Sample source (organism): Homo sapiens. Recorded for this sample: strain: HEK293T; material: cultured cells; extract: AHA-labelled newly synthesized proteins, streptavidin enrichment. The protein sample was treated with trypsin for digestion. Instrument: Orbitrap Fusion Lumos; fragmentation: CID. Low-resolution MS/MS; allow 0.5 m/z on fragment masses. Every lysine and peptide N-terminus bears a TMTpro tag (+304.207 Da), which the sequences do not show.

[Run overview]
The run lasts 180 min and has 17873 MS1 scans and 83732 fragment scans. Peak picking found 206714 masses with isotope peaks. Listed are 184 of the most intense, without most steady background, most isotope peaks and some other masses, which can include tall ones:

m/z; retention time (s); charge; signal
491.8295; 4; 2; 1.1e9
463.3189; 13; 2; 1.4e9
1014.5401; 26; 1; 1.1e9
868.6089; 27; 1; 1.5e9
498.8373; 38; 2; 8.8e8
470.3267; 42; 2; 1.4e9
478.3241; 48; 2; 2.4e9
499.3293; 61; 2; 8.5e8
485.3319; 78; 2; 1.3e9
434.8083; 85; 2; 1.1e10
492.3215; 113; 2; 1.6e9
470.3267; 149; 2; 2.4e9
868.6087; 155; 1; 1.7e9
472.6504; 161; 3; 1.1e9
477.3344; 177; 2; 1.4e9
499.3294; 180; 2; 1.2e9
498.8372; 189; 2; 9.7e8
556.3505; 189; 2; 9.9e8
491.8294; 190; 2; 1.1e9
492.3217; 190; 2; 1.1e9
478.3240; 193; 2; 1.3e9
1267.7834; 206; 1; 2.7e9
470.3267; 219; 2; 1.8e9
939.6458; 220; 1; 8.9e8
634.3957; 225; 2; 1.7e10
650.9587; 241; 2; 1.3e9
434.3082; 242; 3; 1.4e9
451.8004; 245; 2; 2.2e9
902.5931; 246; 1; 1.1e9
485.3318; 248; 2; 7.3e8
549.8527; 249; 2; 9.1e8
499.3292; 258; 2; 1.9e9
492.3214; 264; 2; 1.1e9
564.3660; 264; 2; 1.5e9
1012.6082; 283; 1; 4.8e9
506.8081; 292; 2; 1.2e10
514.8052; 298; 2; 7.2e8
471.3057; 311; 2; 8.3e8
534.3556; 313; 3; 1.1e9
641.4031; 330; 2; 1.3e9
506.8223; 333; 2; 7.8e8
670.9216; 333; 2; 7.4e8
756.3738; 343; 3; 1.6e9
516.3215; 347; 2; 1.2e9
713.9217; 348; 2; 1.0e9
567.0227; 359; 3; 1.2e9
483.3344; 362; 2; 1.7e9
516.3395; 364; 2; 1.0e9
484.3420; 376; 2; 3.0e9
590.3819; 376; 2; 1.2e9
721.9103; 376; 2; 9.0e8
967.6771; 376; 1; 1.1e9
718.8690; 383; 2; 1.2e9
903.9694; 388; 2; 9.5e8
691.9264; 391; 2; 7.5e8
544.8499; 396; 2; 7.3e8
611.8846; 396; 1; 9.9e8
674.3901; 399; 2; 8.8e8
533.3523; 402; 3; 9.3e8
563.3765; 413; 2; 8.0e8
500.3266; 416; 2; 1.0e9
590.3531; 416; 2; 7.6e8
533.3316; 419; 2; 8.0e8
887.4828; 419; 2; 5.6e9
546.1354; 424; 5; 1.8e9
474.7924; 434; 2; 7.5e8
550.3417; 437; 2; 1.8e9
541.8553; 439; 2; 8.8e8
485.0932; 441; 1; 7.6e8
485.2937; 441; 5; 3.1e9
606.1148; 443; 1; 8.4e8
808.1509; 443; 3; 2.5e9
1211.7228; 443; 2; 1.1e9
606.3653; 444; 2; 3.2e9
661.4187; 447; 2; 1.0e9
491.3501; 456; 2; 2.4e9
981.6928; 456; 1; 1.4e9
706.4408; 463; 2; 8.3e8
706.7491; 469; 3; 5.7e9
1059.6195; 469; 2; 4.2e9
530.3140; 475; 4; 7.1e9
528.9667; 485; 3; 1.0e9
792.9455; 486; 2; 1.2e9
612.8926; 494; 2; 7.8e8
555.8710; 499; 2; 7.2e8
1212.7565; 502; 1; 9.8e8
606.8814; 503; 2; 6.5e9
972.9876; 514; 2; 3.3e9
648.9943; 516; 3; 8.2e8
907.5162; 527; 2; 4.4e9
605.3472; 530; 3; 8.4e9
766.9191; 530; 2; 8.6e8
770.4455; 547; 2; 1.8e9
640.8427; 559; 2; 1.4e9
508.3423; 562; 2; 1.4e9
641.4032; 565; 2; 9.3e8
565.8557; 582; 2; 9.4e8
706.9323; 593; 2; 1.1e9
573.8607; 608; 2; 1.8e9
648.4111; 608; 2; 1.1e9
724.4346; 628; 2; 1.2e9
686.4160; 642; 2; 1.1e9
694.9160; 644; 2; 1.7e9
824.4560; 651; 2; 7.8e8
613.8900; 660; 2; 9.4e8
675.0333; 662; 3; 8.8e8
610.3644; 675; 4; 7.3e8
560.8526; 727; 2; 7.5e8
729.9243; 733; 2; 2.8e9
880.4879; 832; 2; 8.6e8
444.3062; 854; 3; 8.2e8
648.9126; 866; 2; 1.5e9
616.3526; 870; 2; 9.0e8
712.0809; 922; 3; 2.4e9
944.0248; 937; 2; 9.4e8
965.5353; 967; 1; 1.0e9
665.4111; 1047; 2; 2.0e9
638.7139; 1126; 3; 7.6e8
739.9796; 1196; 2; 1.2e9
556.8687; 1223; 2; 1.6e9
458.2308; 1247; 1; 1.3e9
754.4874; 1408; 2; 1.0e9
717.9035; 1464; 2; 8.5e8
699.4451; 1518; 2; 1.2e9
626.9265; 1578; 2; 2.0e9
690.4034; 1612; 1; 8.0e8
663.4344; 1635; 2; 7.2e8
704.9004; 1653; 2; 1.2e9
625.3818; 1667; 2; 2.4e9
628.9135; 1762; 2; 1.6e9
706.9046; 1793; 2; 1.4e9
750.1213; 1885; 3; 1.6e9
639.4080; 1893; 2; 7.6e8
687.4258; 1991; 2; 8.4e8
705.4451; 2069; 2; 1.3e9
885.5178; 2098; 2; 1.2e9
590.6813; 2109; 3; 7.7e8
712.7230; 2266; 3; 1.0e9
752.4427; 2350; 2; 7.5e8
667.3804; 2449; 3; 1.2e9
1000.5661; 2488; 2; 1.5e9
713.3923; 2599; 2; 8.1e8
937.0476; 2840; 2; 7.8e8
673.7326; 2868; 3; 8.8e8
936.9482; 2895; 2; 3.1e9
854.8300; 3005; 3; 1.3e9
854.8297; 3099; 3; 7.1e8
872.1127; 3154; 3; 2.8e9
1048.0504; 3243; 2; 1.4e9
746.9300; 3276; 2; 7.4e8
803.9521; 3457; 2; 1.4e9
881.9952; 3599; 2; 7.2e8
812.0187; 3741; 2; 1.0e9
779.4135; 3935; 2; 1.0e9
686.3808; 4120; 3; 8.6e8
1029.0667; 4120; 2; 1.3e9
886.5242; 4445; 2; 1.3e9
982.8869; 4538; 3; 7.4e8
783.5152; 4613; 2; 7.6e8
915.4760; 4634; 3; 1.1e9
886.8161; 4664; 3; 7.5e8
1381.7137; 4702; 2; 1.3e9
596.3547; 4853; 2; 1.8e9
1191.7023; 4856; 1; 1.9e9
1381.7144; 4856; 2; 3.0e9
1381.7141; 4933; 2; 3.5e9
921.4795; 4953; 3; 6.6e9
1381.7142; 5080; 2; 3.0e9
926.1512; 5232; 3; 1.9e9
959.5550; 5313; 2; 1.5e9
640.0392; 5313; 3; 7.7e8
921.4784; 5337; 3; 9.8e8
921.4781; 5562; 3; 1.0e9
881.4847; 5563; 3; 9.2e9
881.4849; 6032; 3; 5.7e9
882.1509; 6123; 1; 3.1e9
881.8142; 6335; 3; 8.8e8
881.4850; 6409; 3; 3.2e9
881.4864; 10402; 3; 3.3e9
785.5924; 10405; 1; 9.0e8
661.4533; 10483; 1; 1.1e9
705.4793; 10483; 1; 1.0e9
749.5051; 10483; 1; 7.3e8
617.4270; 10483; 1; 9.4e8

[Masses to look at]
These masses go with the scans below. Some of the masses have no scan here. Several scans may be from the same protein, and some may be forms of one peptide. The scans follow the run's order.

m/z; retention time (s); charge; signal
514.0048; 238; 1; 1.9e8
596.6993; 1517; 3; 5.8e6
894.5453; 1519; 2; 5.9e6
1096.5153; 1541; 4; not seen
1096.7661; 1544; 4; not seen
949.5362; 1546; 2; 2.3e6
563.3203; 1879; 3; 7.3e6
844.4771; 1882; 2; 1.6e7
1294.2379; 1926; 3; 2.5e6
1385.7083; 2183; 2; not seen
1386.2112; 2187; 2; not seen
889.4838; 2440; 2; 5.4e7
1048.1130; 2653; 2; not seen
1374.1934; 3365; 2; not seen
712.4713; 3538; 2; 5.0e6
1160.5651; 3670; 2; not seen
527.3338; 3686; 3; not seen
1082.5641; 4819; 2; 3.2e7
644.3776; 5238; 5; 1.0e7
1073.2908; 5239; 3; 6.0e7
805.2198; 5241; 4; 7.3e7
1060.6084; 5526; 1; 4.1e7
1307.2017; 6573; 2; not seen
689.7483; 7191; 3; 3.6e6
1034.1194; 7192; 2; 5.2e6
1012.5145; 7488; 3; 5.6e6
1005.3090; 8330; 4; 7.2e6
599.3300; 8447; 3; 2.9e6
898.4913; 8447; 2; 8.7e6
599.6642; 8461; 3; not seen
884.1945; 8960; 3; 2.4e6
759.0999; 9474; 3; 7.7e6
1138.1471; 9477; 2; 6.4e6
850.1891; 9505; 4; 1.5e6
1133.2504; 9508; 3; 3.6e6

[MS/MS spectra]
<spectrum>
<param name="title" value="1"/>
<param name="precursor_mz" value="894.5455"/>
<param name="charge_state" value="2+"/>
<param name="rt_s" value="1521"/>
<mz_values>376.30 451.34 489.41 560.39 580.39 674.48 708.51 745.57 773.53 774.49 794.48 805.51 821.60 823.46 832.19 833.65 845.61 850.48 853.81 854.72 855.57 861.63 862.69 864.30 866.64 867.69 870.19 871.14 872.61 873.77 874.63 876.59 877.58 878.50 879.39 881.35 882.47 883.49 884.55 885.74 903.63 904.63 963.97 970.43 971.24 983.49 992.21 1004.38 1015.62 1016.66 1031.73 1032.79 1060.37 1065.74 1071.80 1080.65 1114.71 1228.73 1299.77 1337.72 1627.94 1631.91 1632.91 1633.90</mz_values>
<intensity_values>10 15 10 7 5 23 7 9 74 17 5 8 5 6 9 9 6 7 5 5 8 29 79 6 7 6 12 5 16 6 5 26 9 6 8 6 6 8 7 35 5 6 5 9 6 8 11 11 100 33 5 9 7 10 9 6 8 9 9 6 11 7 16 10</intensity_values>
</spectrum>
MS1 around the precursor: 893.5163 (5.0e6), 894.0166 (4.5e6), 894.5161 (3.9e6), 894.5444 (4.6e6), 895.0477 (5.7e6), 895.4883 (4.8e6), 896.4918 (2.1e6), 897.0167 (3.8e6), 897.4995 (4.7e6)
Fragment assignments: b1 at 376.30, y1 at 451.34, b2 at 489.41, b3 at 560.39, y2 at 580.39, b4 at 674.48, y3 at 708.51, a5 at 745.57, b5 at 773.53, b5 isotope at 774.49, y4 at 821.60, prec-H2O^2+ at 885.74, y6 at 1015.62, y6 isotope at 1016.66, b8 at 1080.65, y7 at 1114.71, y8 at 1228.73, y9 at 1299.77, b10 at 1337.72
Likeliest peptide: AIANVPPIQEK
How sure: very strong, 99%
Protein: Crooked neck-like protein 1 (CRNKL1, Q9BZJ0)

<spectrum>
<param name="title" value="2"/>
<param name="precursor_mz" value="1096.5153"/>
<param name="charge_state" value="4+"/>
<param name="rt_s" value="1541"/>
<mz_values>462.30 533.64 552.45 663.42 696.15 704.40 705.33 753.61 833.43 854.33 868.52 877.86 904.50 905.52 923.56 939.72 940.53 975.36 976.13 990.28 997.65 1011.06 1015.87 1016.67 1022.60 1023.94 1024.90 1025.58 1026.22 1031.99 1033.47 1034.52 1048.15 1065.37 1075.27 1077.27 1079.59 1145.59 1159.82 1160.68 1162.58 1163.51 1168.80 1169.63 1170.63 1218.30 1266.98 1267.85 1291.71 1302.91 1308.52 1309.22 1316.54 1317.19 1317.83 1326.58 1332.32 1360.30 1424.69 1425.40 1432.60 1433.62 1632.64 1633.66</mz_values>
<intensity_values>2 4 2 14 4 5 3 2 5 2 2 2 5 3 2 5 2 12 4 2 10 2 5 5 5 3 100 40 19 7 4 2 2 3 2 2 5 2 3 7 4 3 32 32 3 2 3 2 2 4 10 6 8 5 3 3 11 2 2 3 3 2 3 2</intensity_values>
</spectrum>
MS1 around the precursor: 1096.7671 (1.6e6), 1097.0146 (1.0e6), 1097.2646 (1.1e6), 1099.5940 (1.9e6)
Fragment assignments: y4 at 462.30, b7^2+ at 696.15, y6 at 704.40, y8 at 904.50, y8 isotope at 905.52, b13^2+ at 939.72, b14^2+ at 975.36, b15^2+ at 1024.90, y9 at 1033.47, y9 isotope at 1034.52, y18^2+ at 1048.15, y10 at 1162.58, y10 isotope at 1163.51, y21^2+ at 1168.80, b20^2+ at 1266.98, b21^2+ at 1316.54
Likeliest peptide: AKQEPEVNGGSGDAVPSGNEVSENMEEEAENQAESR
How sure: strong, 90%
Protein: Nuclear autoantigenic sperm protein (NASP, P49321)

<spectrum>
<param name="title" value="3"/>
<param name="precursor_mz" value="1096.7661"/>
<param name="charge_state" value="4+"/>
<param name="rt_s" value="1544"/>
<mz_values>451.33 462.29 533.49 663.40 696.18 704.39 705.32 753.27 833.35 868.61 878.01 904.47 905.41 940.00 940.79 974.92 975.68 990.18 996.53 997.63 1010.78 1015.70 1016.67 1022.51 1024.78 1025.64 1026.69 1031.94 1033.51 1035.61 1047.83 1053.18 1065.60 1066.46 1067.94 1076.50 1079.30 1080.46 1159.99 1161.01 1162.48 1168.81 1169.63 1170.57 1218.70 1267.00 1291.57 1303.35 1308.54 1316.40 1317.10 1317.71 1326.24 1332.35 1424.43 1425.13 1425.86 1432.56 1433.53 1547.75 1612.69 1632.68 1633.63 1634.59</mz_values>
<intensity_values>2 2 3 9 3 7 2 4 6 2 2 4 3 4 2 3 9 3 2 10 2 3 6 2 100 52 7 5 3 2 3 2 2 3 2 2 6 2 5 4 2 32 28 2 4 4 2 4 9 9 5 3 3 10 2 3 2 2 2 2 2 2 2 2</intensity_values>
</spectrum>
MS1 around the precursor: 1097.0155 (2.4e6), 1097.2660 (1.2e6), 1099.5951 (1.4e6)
Against scan 2, this peptide measures about 1.00 Da heavier. The peaks in common include scan 2's b15^2+, b21^2+, y4, y6, y8, y9, y10 and y21^2+.
Fragment assignments: y4 at 462.29, b4^2+ at 533.49, b7^2+ at 696.18, y6 at 704.39, y6 isotope at 705.32, y8 at 904.47, y8 isotope at 905.41, b13^2+ at 940.00, b14^2+ at 975.68, b15^2+ at 1024.78, y9 at 1033.51, b4 at 1065.60, y19^2+ at 1076.50, y10 at 1162.48, y21^2+ at 1168.81, y11 at 1291.57, b21-NH3^2+ or b32^3+ at 1308.54, b21^2+ at 1316.40
Likeliest peptide: AKQEPEVN(+0.98)GGSGDAVPSGNEVSENMEEEAENQAESR
How sure: moderate, 65%
Alternative assignments: AKQEPEVNGGSGDAVPSGNEVSENMEEEAENQAESR as its M+1 isotope (very weak, 20%)
Protein: Nuclear autoantigenic sperm protein (NASP, P49321)

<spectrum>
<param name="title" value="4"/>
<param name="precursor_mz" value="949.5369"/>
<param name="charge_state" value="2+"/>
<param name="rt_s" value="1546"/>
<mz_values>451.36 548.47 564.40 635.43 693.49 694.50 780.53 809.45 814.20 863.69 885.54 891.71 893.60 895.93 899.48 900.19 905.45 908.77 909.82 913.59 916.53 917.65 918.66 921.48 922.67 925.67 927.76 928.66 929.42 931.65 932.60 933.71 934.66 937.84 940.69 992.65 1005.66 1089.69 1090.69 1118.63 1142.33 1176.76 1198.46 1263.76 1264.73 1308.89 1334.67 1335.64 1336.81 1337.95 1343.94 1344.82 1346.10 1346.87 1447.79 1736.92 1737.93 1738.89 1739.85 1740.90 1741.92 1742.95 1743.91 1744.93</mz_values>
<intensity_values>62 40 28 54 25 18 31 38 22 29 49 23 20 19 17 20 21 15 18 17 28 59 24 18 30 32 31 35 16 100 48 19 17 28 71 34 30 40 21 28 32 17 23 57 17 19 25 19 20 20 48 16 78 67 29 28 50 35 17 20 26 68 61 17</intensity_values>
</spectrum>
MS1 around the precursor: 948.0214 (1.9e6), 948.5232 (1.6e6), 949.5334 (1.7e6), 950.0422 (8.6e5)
Fragment assignments: y1 at 451.36, y2 at 564.40, b3 at 635.43, y3 at 693.49, y4 at 780.53, b5 at 809.45, y5 at 893.60, prec-H2O^2+ at 940.69, y6 at 992.65, b7 at 1005.66, y7 at 1089.69, y7 isotope at 1090.69, b8 at 1118.63, y8 at 1176.76, y9 at 1263.76, y9 isotope at 1264.73, b10 at 1334.67, b10 isotope at 1335.64, b11 at 1447.79
Likeliest peptide: SQDSSPVLSELK
How sure: very strong, 99%
Protein: Serine/threonine-protein kinase Nek2 (NEK2, P51955)

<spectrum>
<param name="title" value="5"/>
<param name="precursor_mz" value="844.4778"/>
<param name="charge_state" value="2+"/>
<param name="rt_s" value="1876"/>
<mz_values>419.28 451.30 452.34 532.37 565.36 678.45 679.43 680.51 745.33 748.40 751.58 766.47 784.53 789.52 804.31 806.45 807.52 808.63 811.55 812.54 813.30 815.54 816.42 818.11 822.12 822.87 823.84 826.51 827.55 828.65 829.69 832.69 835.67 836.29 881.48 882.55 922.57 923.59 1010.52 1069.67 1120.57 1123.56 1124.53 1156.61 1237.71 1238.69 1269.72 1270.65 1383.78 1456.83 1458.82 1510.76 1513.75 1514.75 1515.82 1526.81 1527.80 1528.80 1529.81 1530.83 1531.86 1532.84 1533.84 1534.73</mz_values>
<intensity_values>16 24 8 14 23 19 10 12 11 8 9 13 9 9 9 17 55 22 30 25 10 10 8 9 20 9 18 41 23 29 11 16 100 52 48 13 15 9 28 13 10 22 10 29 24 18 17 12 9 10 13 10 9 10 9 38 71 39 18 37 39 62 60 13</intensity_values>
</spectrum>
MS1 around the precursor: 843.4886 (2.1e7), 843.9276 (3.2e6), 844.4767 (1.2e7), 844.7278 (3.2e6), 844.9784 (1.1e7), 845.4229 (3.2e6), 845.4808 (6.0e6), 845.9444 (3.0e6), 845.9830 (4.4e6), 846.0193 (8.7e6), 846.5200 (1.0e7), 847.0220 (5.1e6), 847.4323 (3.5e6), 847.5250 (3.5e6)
Fragment assignments: b1 at 419.28, y1 at 451.30, y1 isotope at 452.34, b2 at 532.37, y2 at 565.36, y3 at 678.45, y3 isotope at 679.43, b4-H2O at 748.40, b4 at 766.47, y4-H2O at 789.52, y4 at 807.52, y4 isotope at 808.63, prec-H2O^2+ at 835.67, prec-NH3^2+ at 836.29, b5 at 881.48, b5 isotope at 882.55, y5 at 922.57, y5 isotope at 923.59, b6 at 1010.52, y6 at 1069.67, b7 at 1123.56, b7 isotope at 1124.53, y7 at 1156.61, b8 at 1237.71, b8 isotope at 1238.69, y8 at 1269.72, y8 isotope at 1270.65
Likeliest peptide: NLSFDEINK
How sure: very strong, 99%
Protein: Alcohol dehydrogenase class-3 (ADH5, P11766)

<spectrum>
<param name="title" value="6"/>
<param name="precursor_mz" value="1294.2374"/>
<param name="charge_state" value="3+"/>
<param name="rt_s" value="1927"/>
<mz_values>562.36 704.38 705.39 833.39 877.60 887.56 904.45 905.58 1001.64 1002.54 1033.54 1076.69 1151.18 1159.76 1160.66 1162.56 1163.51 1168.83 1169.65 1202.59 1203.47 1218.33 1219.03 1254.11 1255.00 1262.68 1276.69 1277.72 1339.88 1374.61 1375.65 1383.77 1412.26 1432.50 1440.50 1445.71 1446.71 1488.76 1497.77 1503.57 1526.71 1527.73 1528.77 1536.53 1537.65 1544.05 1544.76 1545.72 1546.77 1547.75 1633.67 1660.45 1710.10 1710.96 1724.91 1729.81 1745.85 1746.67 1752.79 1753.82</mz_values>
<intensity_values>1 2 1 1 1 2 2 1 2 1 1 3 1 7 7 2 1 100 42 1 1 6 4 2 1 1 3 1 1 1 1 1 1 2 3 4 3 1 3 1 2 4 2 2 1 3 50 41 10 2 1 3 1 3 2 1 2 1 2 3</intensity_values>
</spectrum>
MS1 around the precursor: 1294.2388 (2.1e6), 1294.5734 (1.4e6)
Fragment assignments: b5 at 887.56, y8 at 904.45, y8 isotope at 905.58, y19^2+ at 1076.69, y21-H2O^2+ at 1159.76, y21^2+ at 1168.83, y22^2+ at 1218.33, b12 at 1446.71, y29^2+ at 1497.77, b13-H2O at 1527.73, y32^2+ at 1660.45, y15 at 1752.79, y15 isotope at 1753.82
Likeliest peptide: QEPEVN(+0.98)GGSGDAVPSGNEVSENMEEEAENQAESR
How sure: very weak, 30%
Alternative assignments: QEPEVNGGSGDAVPSGN(+0.98)EVSENMEEEAENQAESR (very weak, 25%); QEPEVNGGSGDAVPSGNEVSEN(+0.98)MEEEAENQAESR (very weak, 25%); QEPEVNGGSGDAVPSGNEVSENMEEEAENQAESR as its M+1 isotope (very weak, 5%)
Protein: Nuclear autoantigenic sperm protein (NASP, P49321)

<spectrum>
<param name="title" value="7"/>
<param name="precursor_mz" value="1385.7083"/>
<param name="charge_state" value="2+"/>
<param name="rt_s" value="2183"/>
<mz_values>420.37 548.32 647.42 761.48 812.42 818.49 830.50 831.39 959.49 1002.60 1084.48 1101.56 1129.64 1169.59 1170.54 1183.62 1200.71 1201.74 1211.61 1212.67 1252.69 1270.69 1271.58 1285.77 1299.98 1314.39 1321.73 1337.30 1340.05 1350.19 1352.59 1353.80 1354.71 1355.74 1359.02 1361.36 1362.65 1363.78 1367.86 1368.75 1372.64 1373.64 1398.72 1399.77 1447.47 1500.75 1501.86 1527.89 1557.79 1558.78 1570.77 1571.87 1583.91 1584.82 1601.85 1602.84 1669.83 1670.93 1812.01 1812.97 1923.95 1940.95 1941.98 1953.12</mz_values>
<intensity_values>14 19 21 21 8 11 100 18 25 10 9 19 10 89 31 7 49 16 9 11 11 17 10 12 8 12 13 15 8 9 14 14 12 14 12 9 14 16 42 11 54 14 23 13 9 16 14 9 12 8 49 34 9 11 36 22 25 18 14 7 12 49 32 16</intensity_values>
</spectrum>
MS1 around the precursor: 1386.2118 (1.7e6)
Fragment assignments: b1 at 420.37, b3 at 548.32, b4 at 647.42, b5 at 761.48, y7-H2O at 812.42, b6 at 818.49, y7 at 830.50, y7 isotope at 831.39, y8 at 959.49, b8 at 1002.60, b9-NH3 at 1084.48, b9 at 1101.56, y10 at 1169.59, y10 isotope at 1170.54, b10-NH3 at 1183.62, b10 at 1200.71, b10 isotope at 1201.74, y11-H2O at 1252.69, y11 at 1270.69, y11 isotope at 1271.58, b12-NH3 at 1355.74, b12 at 1372.64, b12 isotope at 1373.64, y12 at 1398.72, y12 isotope at 1399.77, b13 at 1500.75, b13 isotope at 1501.86, y14 at 1570.77, y14 isotope at 1571.87, b14-H2O at 1583.91, b14-NH3 at 1584.82, b14 at 1601.85, b14 isotope at 1602.84, y15 at 1669.83, y15 isotope at 1670.93, b16 at 1812.01, b16 isotope at 1812.97, b17-NH3 at 1923.95, b17 at 1940.95, b17 isotope at 1941.98, y18 at 1953.12
Likeliest peptide: DGAVNGPSVVGDQTPIEPQTSIER
How sure: very strong, 99%
Protein: Nuclear autoantigenic sperm protein (NASP, P49321)

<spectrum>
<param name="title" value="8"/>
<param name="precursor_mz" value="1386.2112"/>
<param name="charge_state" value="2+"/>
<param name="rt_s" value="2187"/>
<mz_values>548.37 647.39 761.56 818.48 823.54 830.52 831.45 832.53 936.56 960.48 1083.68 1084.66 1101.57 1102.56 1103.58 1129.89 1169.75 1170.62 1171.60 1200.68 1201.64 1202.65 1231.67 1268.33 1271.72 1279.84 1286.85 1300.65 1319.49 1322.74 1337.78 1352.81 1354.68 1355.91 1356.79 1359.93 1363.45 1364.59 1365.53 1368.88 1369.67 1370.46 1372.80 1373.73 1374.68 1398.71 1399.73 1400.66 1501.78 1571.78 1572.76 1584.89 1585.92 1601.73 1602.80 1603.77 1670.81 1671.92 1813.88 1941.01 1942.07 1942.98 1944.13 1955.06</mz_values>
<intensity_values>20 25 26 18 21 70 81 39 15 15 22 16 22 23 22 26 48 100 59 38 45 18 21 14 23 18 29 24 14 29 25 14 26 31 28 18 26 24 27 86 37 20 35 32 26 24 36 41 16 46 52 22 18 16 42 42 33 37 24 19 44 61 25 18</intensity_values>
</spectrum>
Relative to scan 7, this peptide measures about 1.01 Da heavier. Recurring here: scan 7's b4, b5, b6, b9, b10, b12, y7 and y10.
Fragment assignments: b3 at 548.37, b4 at 647.39, b5 at 761.56, b6 at 818.48, y7 at 830.52, b9-H2O at 1083.68, b9 at 1101.57, y10 at 1169.75, b10 at 1200.68, b12-H2O at 1354.68, b12 at 1372.80, b12 isotope at 1373.73, y12 at 1399.73, b13 at 1501.78, y14 at 1571.78, y14 isotope at 1572.76, b14-H2O at 1584.89, b14-H2O isotope at 1585.92, b14 at 1602.80, b14 isotope at 1603.77, y15 at 1670.81, b17 at 1942.07, b17 isotope at 1942.98
Likeliest peptide: DGAVNGPSVVGDQ(+0.98)TPIEPQTSIER
How sure: weak, 55%
Alternative assignments: DGAVNGPSVVGDQTPIEPQ(+0.98)TSIER (very weak, 30%)
These differ only in where the modification sits.
Protein: Nuclear autoantigenic sperm protein (NASP, P49321), if the peptide is right

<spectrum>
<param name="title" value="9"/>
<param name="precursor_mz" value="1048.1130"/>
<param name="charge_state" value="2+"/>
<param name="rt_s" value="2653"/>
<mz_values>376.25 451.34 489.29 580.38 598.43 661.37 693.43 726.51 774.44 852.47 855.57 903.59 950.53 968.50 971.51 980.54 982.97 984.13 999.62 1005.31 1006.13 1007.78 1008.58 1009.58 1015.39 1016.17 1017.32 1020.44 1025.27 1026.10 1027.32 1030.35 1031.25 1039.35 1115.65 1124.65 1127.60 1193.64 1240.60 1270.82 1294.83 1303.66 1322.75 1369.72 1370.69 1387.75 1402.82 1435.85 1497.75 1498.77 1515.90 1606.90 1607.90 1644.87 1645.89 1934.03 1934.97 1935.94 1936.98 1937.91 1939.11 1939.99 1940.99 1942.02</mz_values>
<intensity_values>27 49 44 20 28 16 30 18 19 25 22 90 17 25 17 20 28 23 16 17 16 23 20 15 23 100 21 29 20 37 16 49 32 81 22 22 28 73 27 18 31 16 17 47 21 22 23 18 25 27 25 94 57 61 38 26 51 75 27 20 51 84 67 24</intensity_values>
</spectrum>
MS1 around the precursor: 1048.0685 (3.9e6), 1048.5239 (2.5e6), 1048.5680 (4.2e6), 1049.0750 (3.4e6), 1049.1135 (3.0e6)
Fragment assignments: b1 at 376.25, y1 at 451.34, b2 at 489.29, y2 at 580.38, y3 at 693.43, y4-H2O at 774.44, y6 at 950.53, b7 at 971.51, prec-H2O^2+ at 1039.35, y8 at 1124.65, b9-H2O at 1127.60, y10 at 1294.83, b11 at 1303.66, b12 at 1402.82, b13-H2O at 1497.75, b13-NH3 at 1498.77, b13 at 1515.90, y13 at 1606.90, y13 isotope at 1607.90, b14 at 1644.87, b14 isotope at 1645.89
Likeliest peptide: ALPSQGLSSSAVLEK
How sure: very strong, 99%
Protein: Sphingosine-1-phosphate lyase 1 (SGPL1, O95470)

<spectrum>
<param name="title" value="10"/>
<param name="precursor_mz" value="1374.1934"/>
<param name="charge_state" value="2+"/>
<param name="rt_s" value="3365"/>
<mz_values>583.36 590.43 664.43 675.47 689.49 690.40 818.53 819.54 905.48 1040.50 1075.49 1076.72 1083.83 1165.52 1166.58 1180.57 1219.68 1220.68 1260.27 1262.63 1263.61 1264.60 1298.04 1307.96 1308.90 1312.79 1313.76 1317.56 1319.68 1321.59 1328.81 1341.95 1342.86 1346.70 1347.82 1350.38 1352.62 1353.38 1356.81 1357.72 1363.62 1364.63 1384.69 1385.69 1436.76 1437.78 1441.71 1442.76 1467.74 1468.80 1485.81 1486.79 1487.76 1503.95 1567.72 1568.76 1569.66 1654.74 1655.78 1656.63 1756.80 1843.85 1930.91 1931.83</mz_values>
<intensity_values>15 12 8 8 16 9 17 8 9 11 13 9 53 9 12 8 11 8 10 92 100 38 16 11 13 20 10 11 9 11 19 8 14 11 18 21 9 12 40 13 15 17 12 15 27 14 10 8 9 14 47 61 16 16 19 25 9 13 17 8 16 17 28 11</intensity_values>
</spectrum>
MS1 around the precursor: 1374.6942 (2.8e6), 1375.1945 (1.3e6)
Fragment assignments: y13^2+ at 583.36, b3 at 590.43, y6 at 664.43, b4 at 689.49, b4 isotope at 690.40, b5 at 818.53, b5 isotope at 819.54, b6 at 905.48, y13 at 1165.52, b9 at 1180.57, b10-H2O at 1219.68, b10-H2O isotope at 1220.68, y14 at 1262.63, y15-NH3 at 1346.70, a11 at 1356.81, y15 at 1363.62, b11 at 1384.69, b12-H2O at 1467.74, b12 at 1485.81, y17 at 1567.72, y18 at 1654.74, y18 isotope at 1655.78
Likeliest peptide: ATLVESSTSGFTPGGGGSSVSMIASR
How sure: strong, 90%
Protein: Nuclear autoantigenic sperm protein (NASP, P49321)

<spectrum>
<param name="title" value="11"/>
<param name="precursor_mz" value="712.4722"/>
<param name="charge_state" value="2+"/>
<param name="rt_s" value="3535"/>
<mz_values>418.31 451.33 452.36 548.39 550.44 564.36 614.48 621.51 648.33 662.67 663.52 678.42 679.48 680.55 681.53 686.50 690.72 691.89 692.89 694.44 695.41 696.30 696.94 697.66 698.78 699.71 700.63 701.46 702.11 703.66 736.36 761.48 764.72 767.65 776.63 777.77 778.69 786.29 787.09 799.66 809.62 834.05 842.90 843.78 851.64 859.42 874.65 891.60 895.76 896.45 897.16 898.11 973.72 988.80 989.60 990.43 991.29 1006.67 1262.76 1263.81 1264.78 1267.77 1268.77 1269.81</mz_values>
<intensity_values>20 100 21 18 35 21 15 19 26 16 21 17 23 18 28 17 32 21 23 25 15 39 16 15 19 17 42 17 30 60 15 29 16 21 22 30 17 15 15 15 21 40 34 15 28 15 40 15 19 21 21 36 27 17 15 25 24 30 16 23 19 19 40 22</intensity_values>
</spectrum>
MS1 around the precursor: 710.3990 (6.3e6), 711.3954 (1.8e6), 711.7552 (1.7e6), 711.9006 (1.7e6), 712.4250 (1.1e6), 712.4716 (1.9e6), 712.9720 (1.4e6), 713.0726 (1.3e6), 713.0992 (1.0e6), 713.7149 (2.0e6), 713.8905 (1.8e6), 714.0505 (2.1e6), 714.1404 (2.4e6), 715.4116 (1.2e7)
Fragment assignments: b1 at 418.31, y1 at 451.33, y1 isotope at 452.36, y2 at 550.44, b3 at 648.33, y3 at 663.52, prec-H2O^2+ at 703.66, b4 at 761.48, y4 at 776.63, b5 at 874.65, b6 at 973.72, y6 at 1006.67
Likeliest peptide: LTELLVK
How sure: very strong, 98%
Protein: Sphingosine-1-phosphate lyase 1 (SGPL1, O95470)

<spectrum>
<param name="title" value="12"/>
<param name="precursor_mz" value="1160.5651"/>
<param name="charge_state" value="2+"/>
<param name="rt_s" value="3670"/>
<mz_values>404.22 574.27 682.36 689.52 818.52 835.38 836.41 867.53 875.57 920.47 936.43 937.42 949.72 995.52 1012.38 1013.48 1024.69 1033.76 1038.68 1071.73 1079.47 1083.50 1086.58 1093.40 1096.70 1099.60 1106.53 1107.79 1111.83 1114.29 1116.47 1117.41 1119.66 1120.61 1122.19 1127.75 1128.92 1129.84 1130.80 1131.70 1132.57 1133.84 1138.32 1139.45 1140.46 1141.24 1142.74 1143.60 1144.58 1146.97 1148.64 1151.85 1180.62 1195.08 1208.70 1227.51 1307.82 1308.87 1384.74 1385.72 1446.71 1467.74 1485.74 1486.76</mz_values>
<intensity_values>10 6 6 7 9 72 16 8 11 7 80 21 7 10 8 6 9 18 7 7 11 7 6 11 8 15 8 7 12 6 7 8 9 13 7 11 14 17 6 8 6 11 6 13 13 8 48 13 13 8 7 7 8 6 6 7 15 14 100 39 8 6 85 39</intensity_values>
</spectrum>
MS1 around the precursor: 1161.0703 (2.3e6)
Compared with scan 10, this peptide measures about 427.26 Da lighter. Recurring here: that scan's b4, b5, b9, b11 and b12. Moved by the same mass: that scan's y14 to 835.38 (y10 here), y15 to 936.43 (y11 here), y18 to 1227.51 (y14 here).
Fragment assignments: b4 at 689.52, b5 at 818.52, y10 at 835.38, y10 isotope at 836.41, y11 at 936.43, y11 isotope at 937.42, y12 at 1083.50, b9 at 1180.62, y14 at 1227.51, b11 at 1384.74, b11 isotope at 1385.72, b12-H2O at 1467.74, b12 at 1485.74, b12 isotope at 1486.76
Likeliest peptide: ATLVESSTSGFTPGGGGSSVSM
How sure: strong, 90%
Protein: Nuclear autoantigenic sperm protein (NASP, P49321)

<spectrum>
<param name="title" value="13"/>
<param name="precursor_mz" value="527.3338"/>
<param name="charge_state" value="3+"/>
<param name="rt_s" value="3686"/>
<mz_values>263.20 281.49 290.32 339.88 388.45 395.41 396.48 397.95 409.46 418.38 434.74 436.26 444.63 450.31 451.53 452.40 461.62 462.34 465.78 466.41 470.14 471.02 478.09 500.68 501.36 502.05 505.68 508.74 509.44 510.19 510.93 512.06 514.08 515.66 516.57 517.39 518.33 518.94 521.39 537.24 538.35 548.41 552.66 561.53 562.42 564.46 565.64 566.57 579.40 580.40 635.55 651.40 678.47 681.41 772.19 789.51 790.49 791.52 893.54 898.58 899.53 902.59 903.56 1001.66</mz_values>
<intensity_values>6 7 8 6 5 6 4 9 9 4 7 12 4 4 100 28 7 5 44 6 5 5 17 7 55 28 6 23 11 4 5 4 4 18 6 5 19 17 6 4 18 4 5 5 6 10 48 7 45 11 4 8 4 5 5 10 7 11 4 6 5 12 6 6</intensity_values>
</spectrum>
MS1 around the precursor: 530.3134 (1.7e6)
Fragment assignments: y2^2+ at 290.32, y1 at 451.53, y1 isotope at 452.40, b6^2+ at 501.36, y2-NH3 at 562.42, b7^2+ at 565.64, y2 at 579.40, y2 isotope at 580.40, b4 at 789.51, y4 at 791.52, y5-H2O at 902.59, y5-H2O isotope at 903.56, b6 at 1001.66
Likeliest peptide: EIIEVLQK
How sure: very weak, 35%
Alternative assignments: EILELVQK (very weak, 20%)
More than one peptide fits the precursor and some of the fragments.

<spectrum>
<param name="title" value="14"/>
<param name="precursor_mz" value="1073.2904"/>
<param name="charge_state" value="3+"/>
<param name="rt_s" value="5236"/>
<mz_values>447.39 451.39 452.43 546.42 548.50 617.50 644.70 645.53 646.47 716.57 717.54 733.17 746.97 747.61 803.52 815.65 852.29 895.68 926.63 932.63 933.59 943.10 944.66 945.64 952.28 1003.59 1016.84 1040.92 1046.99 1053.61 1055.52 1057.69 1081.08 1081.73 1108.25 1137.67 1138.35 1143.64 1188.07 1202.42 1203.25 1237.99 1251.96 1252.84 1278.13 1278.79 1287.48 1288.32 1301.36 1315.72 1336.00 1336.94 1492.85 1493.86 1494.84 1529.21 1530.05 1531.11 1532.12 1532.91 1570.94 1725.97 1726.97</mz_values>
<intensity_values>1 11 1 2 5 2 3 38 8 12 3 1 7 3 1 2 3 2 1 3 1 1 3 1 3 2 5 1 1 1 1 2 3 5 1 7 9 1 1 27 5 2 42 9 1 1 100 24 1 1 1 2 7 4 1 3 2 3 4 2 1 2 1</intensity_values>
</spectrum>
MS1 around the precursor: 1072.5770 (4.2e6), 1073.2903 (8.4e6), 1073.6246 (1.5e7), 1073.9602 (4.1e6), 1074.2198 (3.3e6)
Fragment assignments: b2 at 447.39, y1 at 451.39, y1 isotope at 452.43, y2 at 548.50, b4 at 617.50, y3 at 645.53, y3 isotope at 646.47, y4 at 716.57, y4 isotope at 717.54, b9^2+ at 746.97, b11^2+ at 852.29, b12^2+ at 895.68, b6 at 932.63, b6 isotope at 933.59, y6 at 944.66, y6 isotope at 945.64, b13^2+ at 952.28, b7 at 1003.59, b14^2+ at 1016.84, b15^2+ at 1081.08, b16^2+ at 1137.67, b17^2+ at 1202.42, b18^2+ at 1251.96, b19^2+ at 1287.48, y19^2+ at 1336.94, b9 at 1492.85, b9 isotope at 1493.86
Likeliest peptide: AAVAWEAGKPLSIEEIEVAPPK
How sure: very strong, 99%
Protein: Alcohol dehydrogenase class-3 (ADH5, P11766)

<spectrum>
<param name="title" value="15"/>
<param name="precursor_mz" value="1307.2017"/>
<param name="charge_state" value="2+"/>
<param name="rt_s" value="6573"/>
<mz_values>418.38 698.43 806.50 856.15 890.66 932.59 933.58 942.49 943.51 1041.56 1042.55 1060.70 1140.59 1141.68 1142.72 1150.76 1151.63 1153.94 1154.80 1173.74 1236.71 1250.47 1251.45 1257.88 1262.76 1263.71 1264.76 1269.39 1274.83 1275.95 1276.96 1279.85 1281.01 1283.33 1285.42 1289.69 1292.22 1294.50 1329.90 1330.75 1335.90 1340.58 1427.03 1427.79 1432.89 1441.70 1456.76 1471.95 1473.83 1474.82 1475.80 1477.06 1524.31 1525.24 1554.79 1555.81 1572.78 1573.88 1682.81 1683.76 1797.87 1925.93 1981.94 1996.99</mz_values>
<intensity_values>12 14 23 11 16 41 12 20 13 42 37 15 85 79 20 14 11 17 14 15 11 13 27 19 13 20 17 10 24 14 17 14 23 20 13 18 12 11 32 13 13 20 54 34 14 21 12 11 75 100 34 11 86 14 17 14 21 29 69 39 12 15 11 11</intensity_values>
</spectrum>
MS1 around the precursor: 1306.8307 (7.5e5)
Fragment assignments: b3 at 698.43, y4 at 806.50, b5 at 942.49, b5 isotope at 943.51, b6 at 1041.56, b7 at 1140.59, y7 at 1150.76, y7 isotope at 1151.63, y8 at 1263.71, y8 isotope at 1264.76, y10-NH3 at 1456.76, y10 at 1473.83, y11 at 1572.78
Likeliest peptide: YDDMLVVPIIENTPEEK
How sure: strong, 90%
Protein: Methylthioribulose-1-phosphate dehydratase (APIP, Q96GX9)

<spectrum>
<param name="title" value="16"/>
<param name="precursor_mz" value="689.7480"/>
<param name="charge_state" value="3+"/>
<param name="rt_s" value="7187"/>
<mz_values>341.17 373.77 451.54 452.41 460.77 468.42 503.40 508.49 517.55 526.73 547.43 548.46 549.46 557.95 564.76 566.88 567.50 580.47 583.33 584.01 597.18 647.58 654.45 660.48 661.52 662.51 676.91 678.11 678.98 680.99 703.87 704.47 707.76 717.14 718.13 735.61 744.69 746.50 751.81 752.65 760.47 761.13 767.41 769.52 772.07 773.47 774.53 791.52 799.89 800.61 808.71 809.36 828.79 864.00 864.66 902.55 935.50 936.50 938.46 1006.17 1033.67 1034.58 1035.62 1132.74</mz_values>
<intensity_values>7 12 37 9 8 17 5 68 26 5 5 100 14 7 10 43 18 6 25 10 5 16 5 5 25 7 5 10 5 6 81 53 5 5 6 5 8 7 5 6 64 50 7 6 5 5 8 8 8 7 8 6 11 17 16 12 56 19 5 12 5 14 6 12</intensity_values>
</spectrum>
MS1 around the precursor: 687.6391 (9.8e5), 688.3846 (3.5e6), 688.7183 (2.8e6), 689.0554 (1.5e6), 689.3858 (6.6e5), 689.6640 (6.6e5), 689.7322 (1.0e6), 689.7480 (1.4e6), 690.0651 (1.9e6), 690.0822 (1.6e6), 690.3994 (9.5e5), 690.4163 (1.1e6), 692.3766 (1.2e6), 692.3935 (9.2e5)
Fragment assignments: y1 at 451.54, y1 isotope at 452.41, y6^2+ at 508.49, y2 at 548.46, y2 isotope at 549.46, b7^2+ at 583.33, b8^2+ at 647.58, y3 at 661.52, y3 isotope at 662.51, b9^2+ at 703.87, b10^2+ at 760.47, b4-H2O at 773.47, y4 at 774.53, b4 at 791.52, y5 at 902.55, b5 at 938.46, b6-H2O at 1034.58
Likeliest peptide: NMLQFNLQILPK
How sure: very strong, 99%
Protein: Eukaryotic translation initiation factor 3 subunit D (EIF3D, O15371)

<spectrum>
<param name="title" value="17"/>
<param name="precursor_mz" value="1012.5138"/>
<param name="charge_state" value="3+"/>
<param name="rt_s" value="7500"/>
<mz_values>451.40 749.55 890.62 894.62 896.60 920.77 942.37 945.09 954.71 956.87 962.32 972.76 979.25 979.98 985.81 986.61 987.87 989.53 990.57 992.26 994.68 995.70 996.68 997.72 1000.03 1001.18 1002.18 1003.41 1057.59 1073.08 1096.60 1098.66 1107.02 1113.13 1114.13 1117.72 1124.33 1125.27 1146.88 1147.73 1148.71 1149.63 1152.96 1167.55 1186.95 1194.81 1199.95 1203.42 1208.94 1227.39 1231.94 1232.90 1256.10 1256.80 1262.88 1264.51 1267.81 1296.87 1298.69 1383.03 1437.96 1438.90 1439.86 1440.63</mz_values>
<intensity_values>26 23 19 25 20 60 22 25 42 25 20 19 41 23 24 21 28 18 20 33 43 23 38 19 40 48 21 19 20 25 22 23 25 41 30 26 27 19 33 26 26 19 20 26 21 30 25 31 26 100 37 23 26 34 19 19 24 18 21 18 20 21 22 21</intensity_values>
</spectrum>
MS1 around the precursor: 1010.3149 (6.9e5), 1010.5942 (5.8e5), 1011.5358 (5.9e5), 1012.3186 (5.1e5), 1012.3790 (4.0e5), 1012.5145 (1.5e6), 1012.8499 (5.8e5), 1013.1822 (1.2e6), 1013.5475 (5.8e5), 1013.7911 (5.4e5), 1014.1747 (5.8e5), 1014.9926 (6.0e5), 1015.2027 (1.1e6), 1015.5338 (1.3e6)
Fragment assignments: no assignments
Likeliest peptide: unknown

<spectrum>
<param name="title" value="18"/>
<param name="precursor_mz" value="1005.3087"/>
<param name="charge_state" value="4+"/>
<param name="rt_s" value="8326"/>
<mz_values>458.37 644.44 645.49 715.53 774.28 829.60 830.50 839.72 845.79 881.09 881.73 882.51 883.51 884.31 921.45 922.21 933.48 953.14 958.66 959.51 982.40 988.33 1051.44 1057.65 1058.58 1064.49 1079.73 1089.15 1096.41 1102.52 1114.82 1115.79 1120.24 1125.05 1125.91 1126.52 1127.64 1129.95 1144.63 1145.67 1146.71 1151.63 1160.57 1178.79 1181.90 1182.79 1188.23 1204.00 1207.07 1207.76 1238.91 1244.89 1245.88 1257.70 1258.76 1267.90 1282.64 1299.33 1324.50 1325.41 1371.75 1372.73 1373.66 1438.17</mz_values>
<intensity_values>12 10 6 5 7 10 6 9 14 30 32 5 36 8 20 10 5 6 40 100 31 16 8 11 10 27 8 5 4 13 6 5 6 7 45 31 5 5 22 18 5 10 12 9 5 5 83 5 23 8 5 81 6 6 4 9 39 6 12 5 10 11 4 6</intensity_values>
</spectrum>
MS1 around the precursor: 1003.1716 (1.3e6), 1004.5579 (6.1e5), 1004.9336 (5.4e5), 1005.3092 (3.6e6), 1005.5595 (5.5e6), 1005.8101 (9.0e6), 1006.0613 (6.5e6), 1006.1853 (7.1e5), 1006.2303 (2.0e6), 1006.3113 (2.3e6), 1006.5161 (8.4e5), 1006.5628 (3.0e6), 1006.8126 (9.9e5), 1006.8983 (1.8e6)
Fragment assignments: y4 at 458.37, y5 at 644.44, y5 isotope at 645.49, y6 at 715.53, y7 at 829.60, y7 isotope at 830.50, b17^3+ at 845.79, b10^2+ at 881.09, b18^3+ at 883.51, b19^3+ at 921.45, y8 at 958.66, y17^2+ at 959.51, b21^3+ at 988.33, y9 at 1057.65, b25^3+ at 1125.91, y10 at 1144.63, y10 isotope at 1145.67, b16^2+ at 1204.00, b27^3+ at 1207.07, y11 at 1257.70, b17^2+ at 1267.90, b18^2+ at 1324.50, y12 at 1371.75
Likeliest peptide: HVILGTQQFKPNEFASQINLSVENAWGILR
How sure: very strong, 99%
Protein: Eukaryotic translation initiation factor 3 subunit D (EIF3D, O15371)

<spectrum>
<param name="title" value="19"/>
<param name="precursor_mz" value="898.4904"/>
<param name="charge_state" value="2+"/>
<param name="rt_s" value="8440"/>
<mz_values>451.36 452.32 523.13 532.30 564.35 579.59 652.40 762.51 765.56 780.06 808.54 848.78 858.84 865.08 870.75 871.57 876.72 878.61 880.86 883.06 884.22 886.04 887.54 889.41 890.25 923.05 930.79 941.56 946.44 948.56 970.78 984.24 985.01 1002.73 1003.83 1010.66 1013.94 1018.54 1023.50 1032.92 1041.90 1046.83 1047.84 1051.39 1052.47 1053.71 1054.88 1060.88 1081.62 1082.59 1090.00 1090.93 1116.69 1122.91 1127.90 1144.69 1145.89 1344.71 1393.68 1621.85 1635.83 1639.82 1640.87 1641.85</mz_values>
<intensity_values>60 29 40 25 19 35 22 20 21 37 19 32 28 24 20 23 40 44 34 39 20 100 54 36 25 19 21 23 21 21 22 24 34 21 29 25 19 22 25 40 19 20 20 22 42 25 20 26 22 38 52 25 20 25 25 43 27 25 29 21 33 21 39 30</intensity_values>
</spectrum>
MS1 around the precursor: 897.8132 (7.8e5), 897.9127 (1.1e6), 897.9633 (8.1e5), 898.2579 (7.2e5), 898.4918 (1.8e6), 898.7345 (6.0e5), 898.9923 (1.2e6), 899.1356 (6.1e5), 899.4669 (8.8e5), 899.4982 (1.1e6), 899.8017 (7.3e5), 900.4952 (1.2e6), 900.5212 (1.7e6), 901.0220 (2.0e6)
Fragment assignments: b2 at 523.13, b3 at 652.40, b4 at 765.56, prec-H2O^2+ at 889.41, y10 at 1144.69, y12 at 1344.71, b10 at 1393.68, b12 at 1621.85
Likeliest peptide: FAELETILGDIDR
How sure: very strong, 99%
Protein: Crooked neck-like protein 1 (CRNKL1, Q9BZJ0)

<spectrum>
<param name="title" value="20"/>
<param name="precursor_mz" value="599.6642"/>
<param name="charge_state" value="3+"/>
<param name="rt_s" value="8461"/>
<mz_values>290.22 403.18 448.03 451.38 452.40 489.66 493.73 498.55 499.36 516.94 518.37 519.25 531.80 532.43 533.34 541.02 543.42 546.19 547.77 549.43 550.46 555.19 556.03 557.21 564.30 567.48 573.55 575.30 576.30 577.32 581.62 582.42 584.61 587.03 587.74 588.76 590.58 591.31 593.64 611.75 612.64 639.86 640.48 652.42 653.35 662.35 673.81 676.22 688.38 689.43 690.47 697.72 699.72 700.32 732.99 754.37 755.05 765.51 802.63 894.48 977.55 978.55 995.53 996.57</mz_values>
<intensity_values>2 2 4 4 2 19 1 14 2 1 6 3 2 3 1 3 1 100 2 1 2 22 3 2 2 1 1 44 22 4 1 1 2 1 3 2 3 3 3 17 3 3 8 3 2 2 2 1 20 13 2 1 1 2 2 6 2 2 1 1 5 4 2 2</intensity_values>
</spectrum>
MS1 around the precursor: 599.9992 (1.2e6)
Fragment assignments: b6^2+ at 498.55, y4 at 518.37, y4 isotope at 519.25, b7-H2O^2+ at 546.19, b7^2+ at 555.19, y5 at 575.30, b8^2+ at 611.75, b9^2+ at 639.86, b3 at 652.42, y6 at 688.38, b6-H2O at 977.55, b6-H2O isotope at 978.55
Likeliest peptide: FAELETILGDIDR as its M+1 isotope
How sure: very strong, 99%
Protein: Crooked neck-like protein 1 (CRNKL1, Q9BZJ0)

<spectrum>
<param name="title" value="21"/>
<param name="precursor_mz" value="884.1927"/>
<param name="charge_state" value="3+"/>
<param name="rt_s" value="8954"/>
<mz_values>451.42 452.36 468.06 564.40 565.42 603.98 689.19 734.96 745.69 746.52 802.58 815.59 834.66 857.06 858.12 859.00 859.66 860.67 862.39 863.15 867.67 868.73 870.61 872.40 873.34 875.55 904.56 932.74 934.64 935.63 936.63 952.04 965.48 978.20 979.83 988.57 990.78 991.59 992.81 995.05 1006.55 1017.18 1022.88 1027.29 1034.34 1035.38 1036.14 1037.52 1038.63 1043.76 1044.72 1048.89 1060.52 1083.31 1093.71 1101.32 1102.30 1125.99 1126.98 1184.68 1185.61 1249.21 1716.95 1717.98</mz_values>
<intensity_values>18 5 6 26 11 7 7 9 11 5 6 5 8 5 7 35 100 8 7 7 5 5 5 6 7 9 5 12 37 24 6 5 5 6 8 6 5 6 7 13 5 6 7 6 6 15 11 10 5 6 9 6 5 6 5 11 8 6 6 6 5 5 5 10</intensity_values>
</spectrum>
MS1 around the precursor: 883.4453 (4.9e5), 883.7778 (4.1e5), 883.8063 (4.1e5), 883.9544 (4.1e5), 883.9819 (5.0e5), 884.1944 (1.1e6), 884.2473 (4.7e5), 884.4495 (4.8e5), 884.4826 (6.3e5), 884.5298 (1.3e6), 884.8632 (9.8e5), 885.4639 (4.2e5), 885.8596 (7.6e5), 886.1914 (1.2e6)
Fragment assignments: y1 at 451.42, y6^2+ at 468.06, y2 at 564.40, b10^2+ at 689.19, b11^2+ at 745.69, b12^2+ at 802.58, b13^2+ at 859.00, y6 at 934.64, y6 isotope at 935.63, b16^2+ at 995.05, b17-H2O^2+ or y17-NH3^2+ at 1035.38, b7 at 1037.52, b7 isotope at 1038.63, y17^2+ at 1043.76, b13 at 1716.95
Likeliest peptide: FLSLASNPELLNLPSSVIK
How sure: strong, 90%
Protein: Serine/threonine-protein kinase Nek2 (NEK2, P51955)

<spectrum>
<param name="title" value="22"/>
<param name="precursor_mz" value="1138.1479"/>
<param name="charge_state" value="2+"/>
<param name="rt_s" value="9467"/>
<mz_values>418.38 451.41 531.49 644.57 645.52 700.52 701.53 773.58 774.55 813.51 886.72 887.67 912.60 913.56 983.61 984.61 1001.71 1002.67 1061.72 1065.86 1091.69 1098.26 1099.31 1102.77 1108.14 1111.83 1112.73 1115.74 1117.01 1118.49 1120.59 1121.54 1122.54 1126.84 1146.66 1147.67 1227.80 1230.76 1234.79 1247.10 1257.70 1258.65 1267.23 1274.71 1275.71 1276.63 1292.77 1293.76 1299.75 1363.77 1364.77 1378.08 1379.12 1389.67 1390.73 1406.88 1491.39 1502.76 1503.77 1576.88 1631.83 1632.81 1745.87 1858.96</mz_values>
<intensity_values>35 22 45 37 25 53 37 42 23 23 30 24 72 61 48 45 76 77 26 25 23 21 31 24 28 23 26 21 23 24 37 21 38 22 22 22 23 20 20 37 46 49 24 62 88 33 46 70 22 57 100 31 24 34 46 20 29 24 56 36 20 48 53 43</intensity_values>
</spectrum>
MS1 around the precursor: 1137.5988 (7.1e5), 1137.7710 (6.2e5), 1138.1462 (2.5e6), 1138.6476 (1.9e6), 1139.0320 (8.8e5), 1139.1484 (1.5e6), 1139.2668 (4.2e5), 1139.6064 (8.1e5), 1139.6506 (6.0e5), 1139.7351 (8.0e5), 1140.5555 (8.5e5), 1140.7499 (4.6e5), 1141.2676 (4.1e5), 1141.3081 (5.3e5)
Fragment assignments: b1 at 418.38, b2 at 531.49, b3 at 644.57, y6 at 700.52, b4 at 773.58, b4 isotope at 774.55, b5 at 886.72, y8 at 912.60, y9 at 983.61, b6 at 1001.71, b7-H2O at 1111.83, b7-NH3 at 1112.73, y10 at 1146.66, y11 at 1274.71, b8 at 1292.77, b9 at 1363.77, y12 at 1389.67, y13 at 1502.76, y14 at 1631.83
Likeliest peptide: LLLELDQYAPDVAELIR
How sure: very strong, 99%
Protein: GPI-anchor transamidase component PIGU (PIGU, Q9H490)

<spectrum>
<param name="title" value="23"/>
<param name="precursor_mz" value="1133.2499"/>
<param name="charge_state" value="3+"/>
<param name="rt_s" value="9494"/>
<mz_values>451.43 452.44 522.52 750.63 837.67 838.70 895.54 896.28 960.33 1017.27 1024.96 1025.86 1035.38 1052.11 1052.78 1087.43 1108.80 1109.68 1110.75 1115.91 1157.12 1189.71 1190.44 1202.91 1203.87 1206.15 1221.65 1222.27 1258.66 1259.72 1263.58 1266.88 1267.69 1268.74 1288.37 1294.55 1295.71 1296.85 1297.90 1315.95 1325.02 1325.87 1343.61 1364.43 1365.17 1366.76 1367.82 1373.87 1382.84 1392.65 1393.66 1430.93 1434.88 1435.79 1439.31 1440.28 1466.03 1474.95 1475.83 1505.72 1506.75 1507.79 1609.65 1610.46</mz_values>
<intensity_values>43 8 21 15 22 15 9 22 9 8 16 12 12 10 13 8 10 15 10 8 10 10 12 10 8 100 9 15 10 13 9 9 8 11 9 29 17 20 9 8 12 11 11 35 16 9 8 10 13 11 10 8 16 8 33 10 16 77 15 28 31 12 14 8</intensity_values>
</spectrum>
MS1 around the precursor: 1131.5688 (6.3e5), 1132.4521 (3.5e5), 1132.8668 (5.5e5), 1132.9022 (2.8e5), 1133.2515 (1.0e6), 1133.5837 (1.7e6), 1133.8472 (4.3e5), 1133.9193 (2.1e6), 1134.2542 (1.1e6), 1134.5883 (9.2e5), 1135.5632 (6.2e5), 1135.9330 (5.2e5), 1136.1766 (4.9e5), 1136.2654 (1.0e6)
Fragment assignments: y1 at 451.43, y1 isotope at 452.44, y2 at 522.52, y4 at 750.63, b13^2+ at 895.54, b14^2+ at 960.33, b16^2+ at 1052.11, y7 at 1109.68, y7 isotope at 1110.75, b18^2+ at 1202.91, b8 at 1263.58, b20-H2O^2+ at 1315.95, b20^2+ at 1325.02, y9 at 1366.76, y9 isotope at 1367.82, b9 at 1392.65, b9 isotope at 1393.66, b10 at 1505.72, b10 isotope at 1506.75
Likeliest peptide: SLQENEEEEIGNLELAWDMLDLAK
How sure: strong, 90%
Protein: Nuclear autoantigenic sperm protein (NASP, P49321)

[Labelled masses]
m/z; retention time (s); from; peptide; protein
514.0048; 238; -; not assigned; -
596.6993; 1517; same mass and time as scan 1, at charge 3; AIANVPPIQEK; CRNKL1
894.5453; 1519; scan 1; AIANVPPIQEK; CRNKL1
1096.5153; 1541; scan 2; AKQEPEVNGGSGDAVPSGNEVSENMEEEAENQAESR; NASP
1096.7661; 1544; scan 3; AKQEPEVN(+0.98)GGSGDAVPSGNEVSENMEEEAENQAESR (modification uncertain); NASP
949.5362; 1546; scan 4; SQDSSPVLSELK; NEK2
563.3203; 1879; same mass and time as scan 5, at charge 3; NLSFDEINK; ADH5
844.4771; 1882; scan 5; NLSFDEINK; ADH5
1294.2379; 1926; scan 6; QEPEVN(+0.98)GGSGDAVPSGNEVSENMEEEAENQAESR (modification uncertain); NASP
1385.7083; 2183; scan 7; DGAVNGPSVVGDQTPIEPQTSIER; NASP
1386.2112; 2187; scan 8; DGAVNGPSVVGDQ(+0.98)TPIEPQTSIER (uncertain); NASP, if the peptide is right
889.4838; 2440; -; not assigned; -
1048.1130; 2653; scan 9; ALPSQGLSSSAVLEK; SGPL1
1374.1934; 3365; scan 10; ATLVESSTSGFTPGGGGSSVSMIASR; NASP
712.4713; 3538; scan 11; LTELLVK; SGPL1
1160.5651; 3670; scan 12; ATLVESSTSGFTPGGGGSSVSM; NASP
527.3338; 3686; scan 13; EIIEVLQK (only a guess); -
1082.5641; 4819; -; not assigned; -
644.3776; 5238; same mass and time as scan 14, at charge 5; AAVAWEAGKPLSIEEIEVAPPK; ADH5
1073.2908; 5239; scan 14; AAVAWEAGKPLSIEEIEVAPPK; ADH5
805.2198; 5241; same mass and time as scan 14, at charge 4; AAVAWEAGKPLSIEEIEVAPPK; ADH5
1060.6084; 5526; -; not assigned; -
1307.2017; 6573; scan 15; YDDMLVVPIIENTPEEK; APIP
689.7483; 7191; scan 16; NMLQFNLQILPK; EIF3D
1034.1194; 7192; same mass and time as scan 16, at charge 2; NMLQFNLQILPK; EIF3D
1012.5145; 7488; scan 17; not assigned; -
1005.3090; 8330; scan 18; HVILGTQQFKPNEFASQINLSVENAWGILR; EIF3D
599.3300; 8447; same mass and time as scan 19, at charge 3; FAELETILGDIDR; CRNKL1
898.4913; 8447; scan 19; FAELETILGDIDR; CRNKL1
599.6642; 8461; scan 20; FAELETILGDIDR as its M+1 isotope; CRNKL1
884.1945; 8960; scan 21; FLSLASNPELLNLPSSVIK; NEK2
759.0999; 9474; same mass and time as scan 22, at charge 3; LLLELDQYAPDVAELIR; PIGU
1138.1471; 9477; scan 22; LLLELDQYAPDVAELIR; PIGU
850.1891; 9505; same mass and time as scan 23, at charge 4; SLQENEEEEIGNLELAWDMLDLAK; NASP
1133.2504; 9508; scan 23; SLQENEEEEIGNLELAWDMLDLAK; NASP

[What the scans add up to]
- Scans 1, 19 and 20: 2 peptides of Crooked neck-like protein 1 (CRNKL1, Q9BZJ0). These scans cover residues 517-527 and 646-658 of its 848 residues.
- Scans 2, 3, 6, 7, 10, 12 and 23: 6 peptides of Nuclear autoantigenic sperm protein (NASP, P49321). These scans cover residues 377-400, 503-526, 672-697 and 735-770 of its 788 residues. Scan 8 may belong here too.
- Scans 4 and 21: 2 peptides of Serine/threonine-protein kinase Nek2 (NEK2, P51955). These scans cover residues 296-307 and 363-381 of its 445 residues.
- Scans 5 and 14: 2 peptides of Alcohol dehydrogenase class-3 (ADH5, P11766). These scans cover residues 10-31 and 349-357 of its 374 residues.
- Scans 9 and 11: 2 peptides of Sphingosine-1-phosphate lyase 1 (SGPL1, O95470). These scans cover residues 115-129 and 156-162 of its 568 residues.
- Scans 16 and 18: 2 peptides of Eukaryotic translation initiation factor 3 subunit D (EIF3D, O15371). These scans cover residues 113-124 and 463-492 of its 548 residues.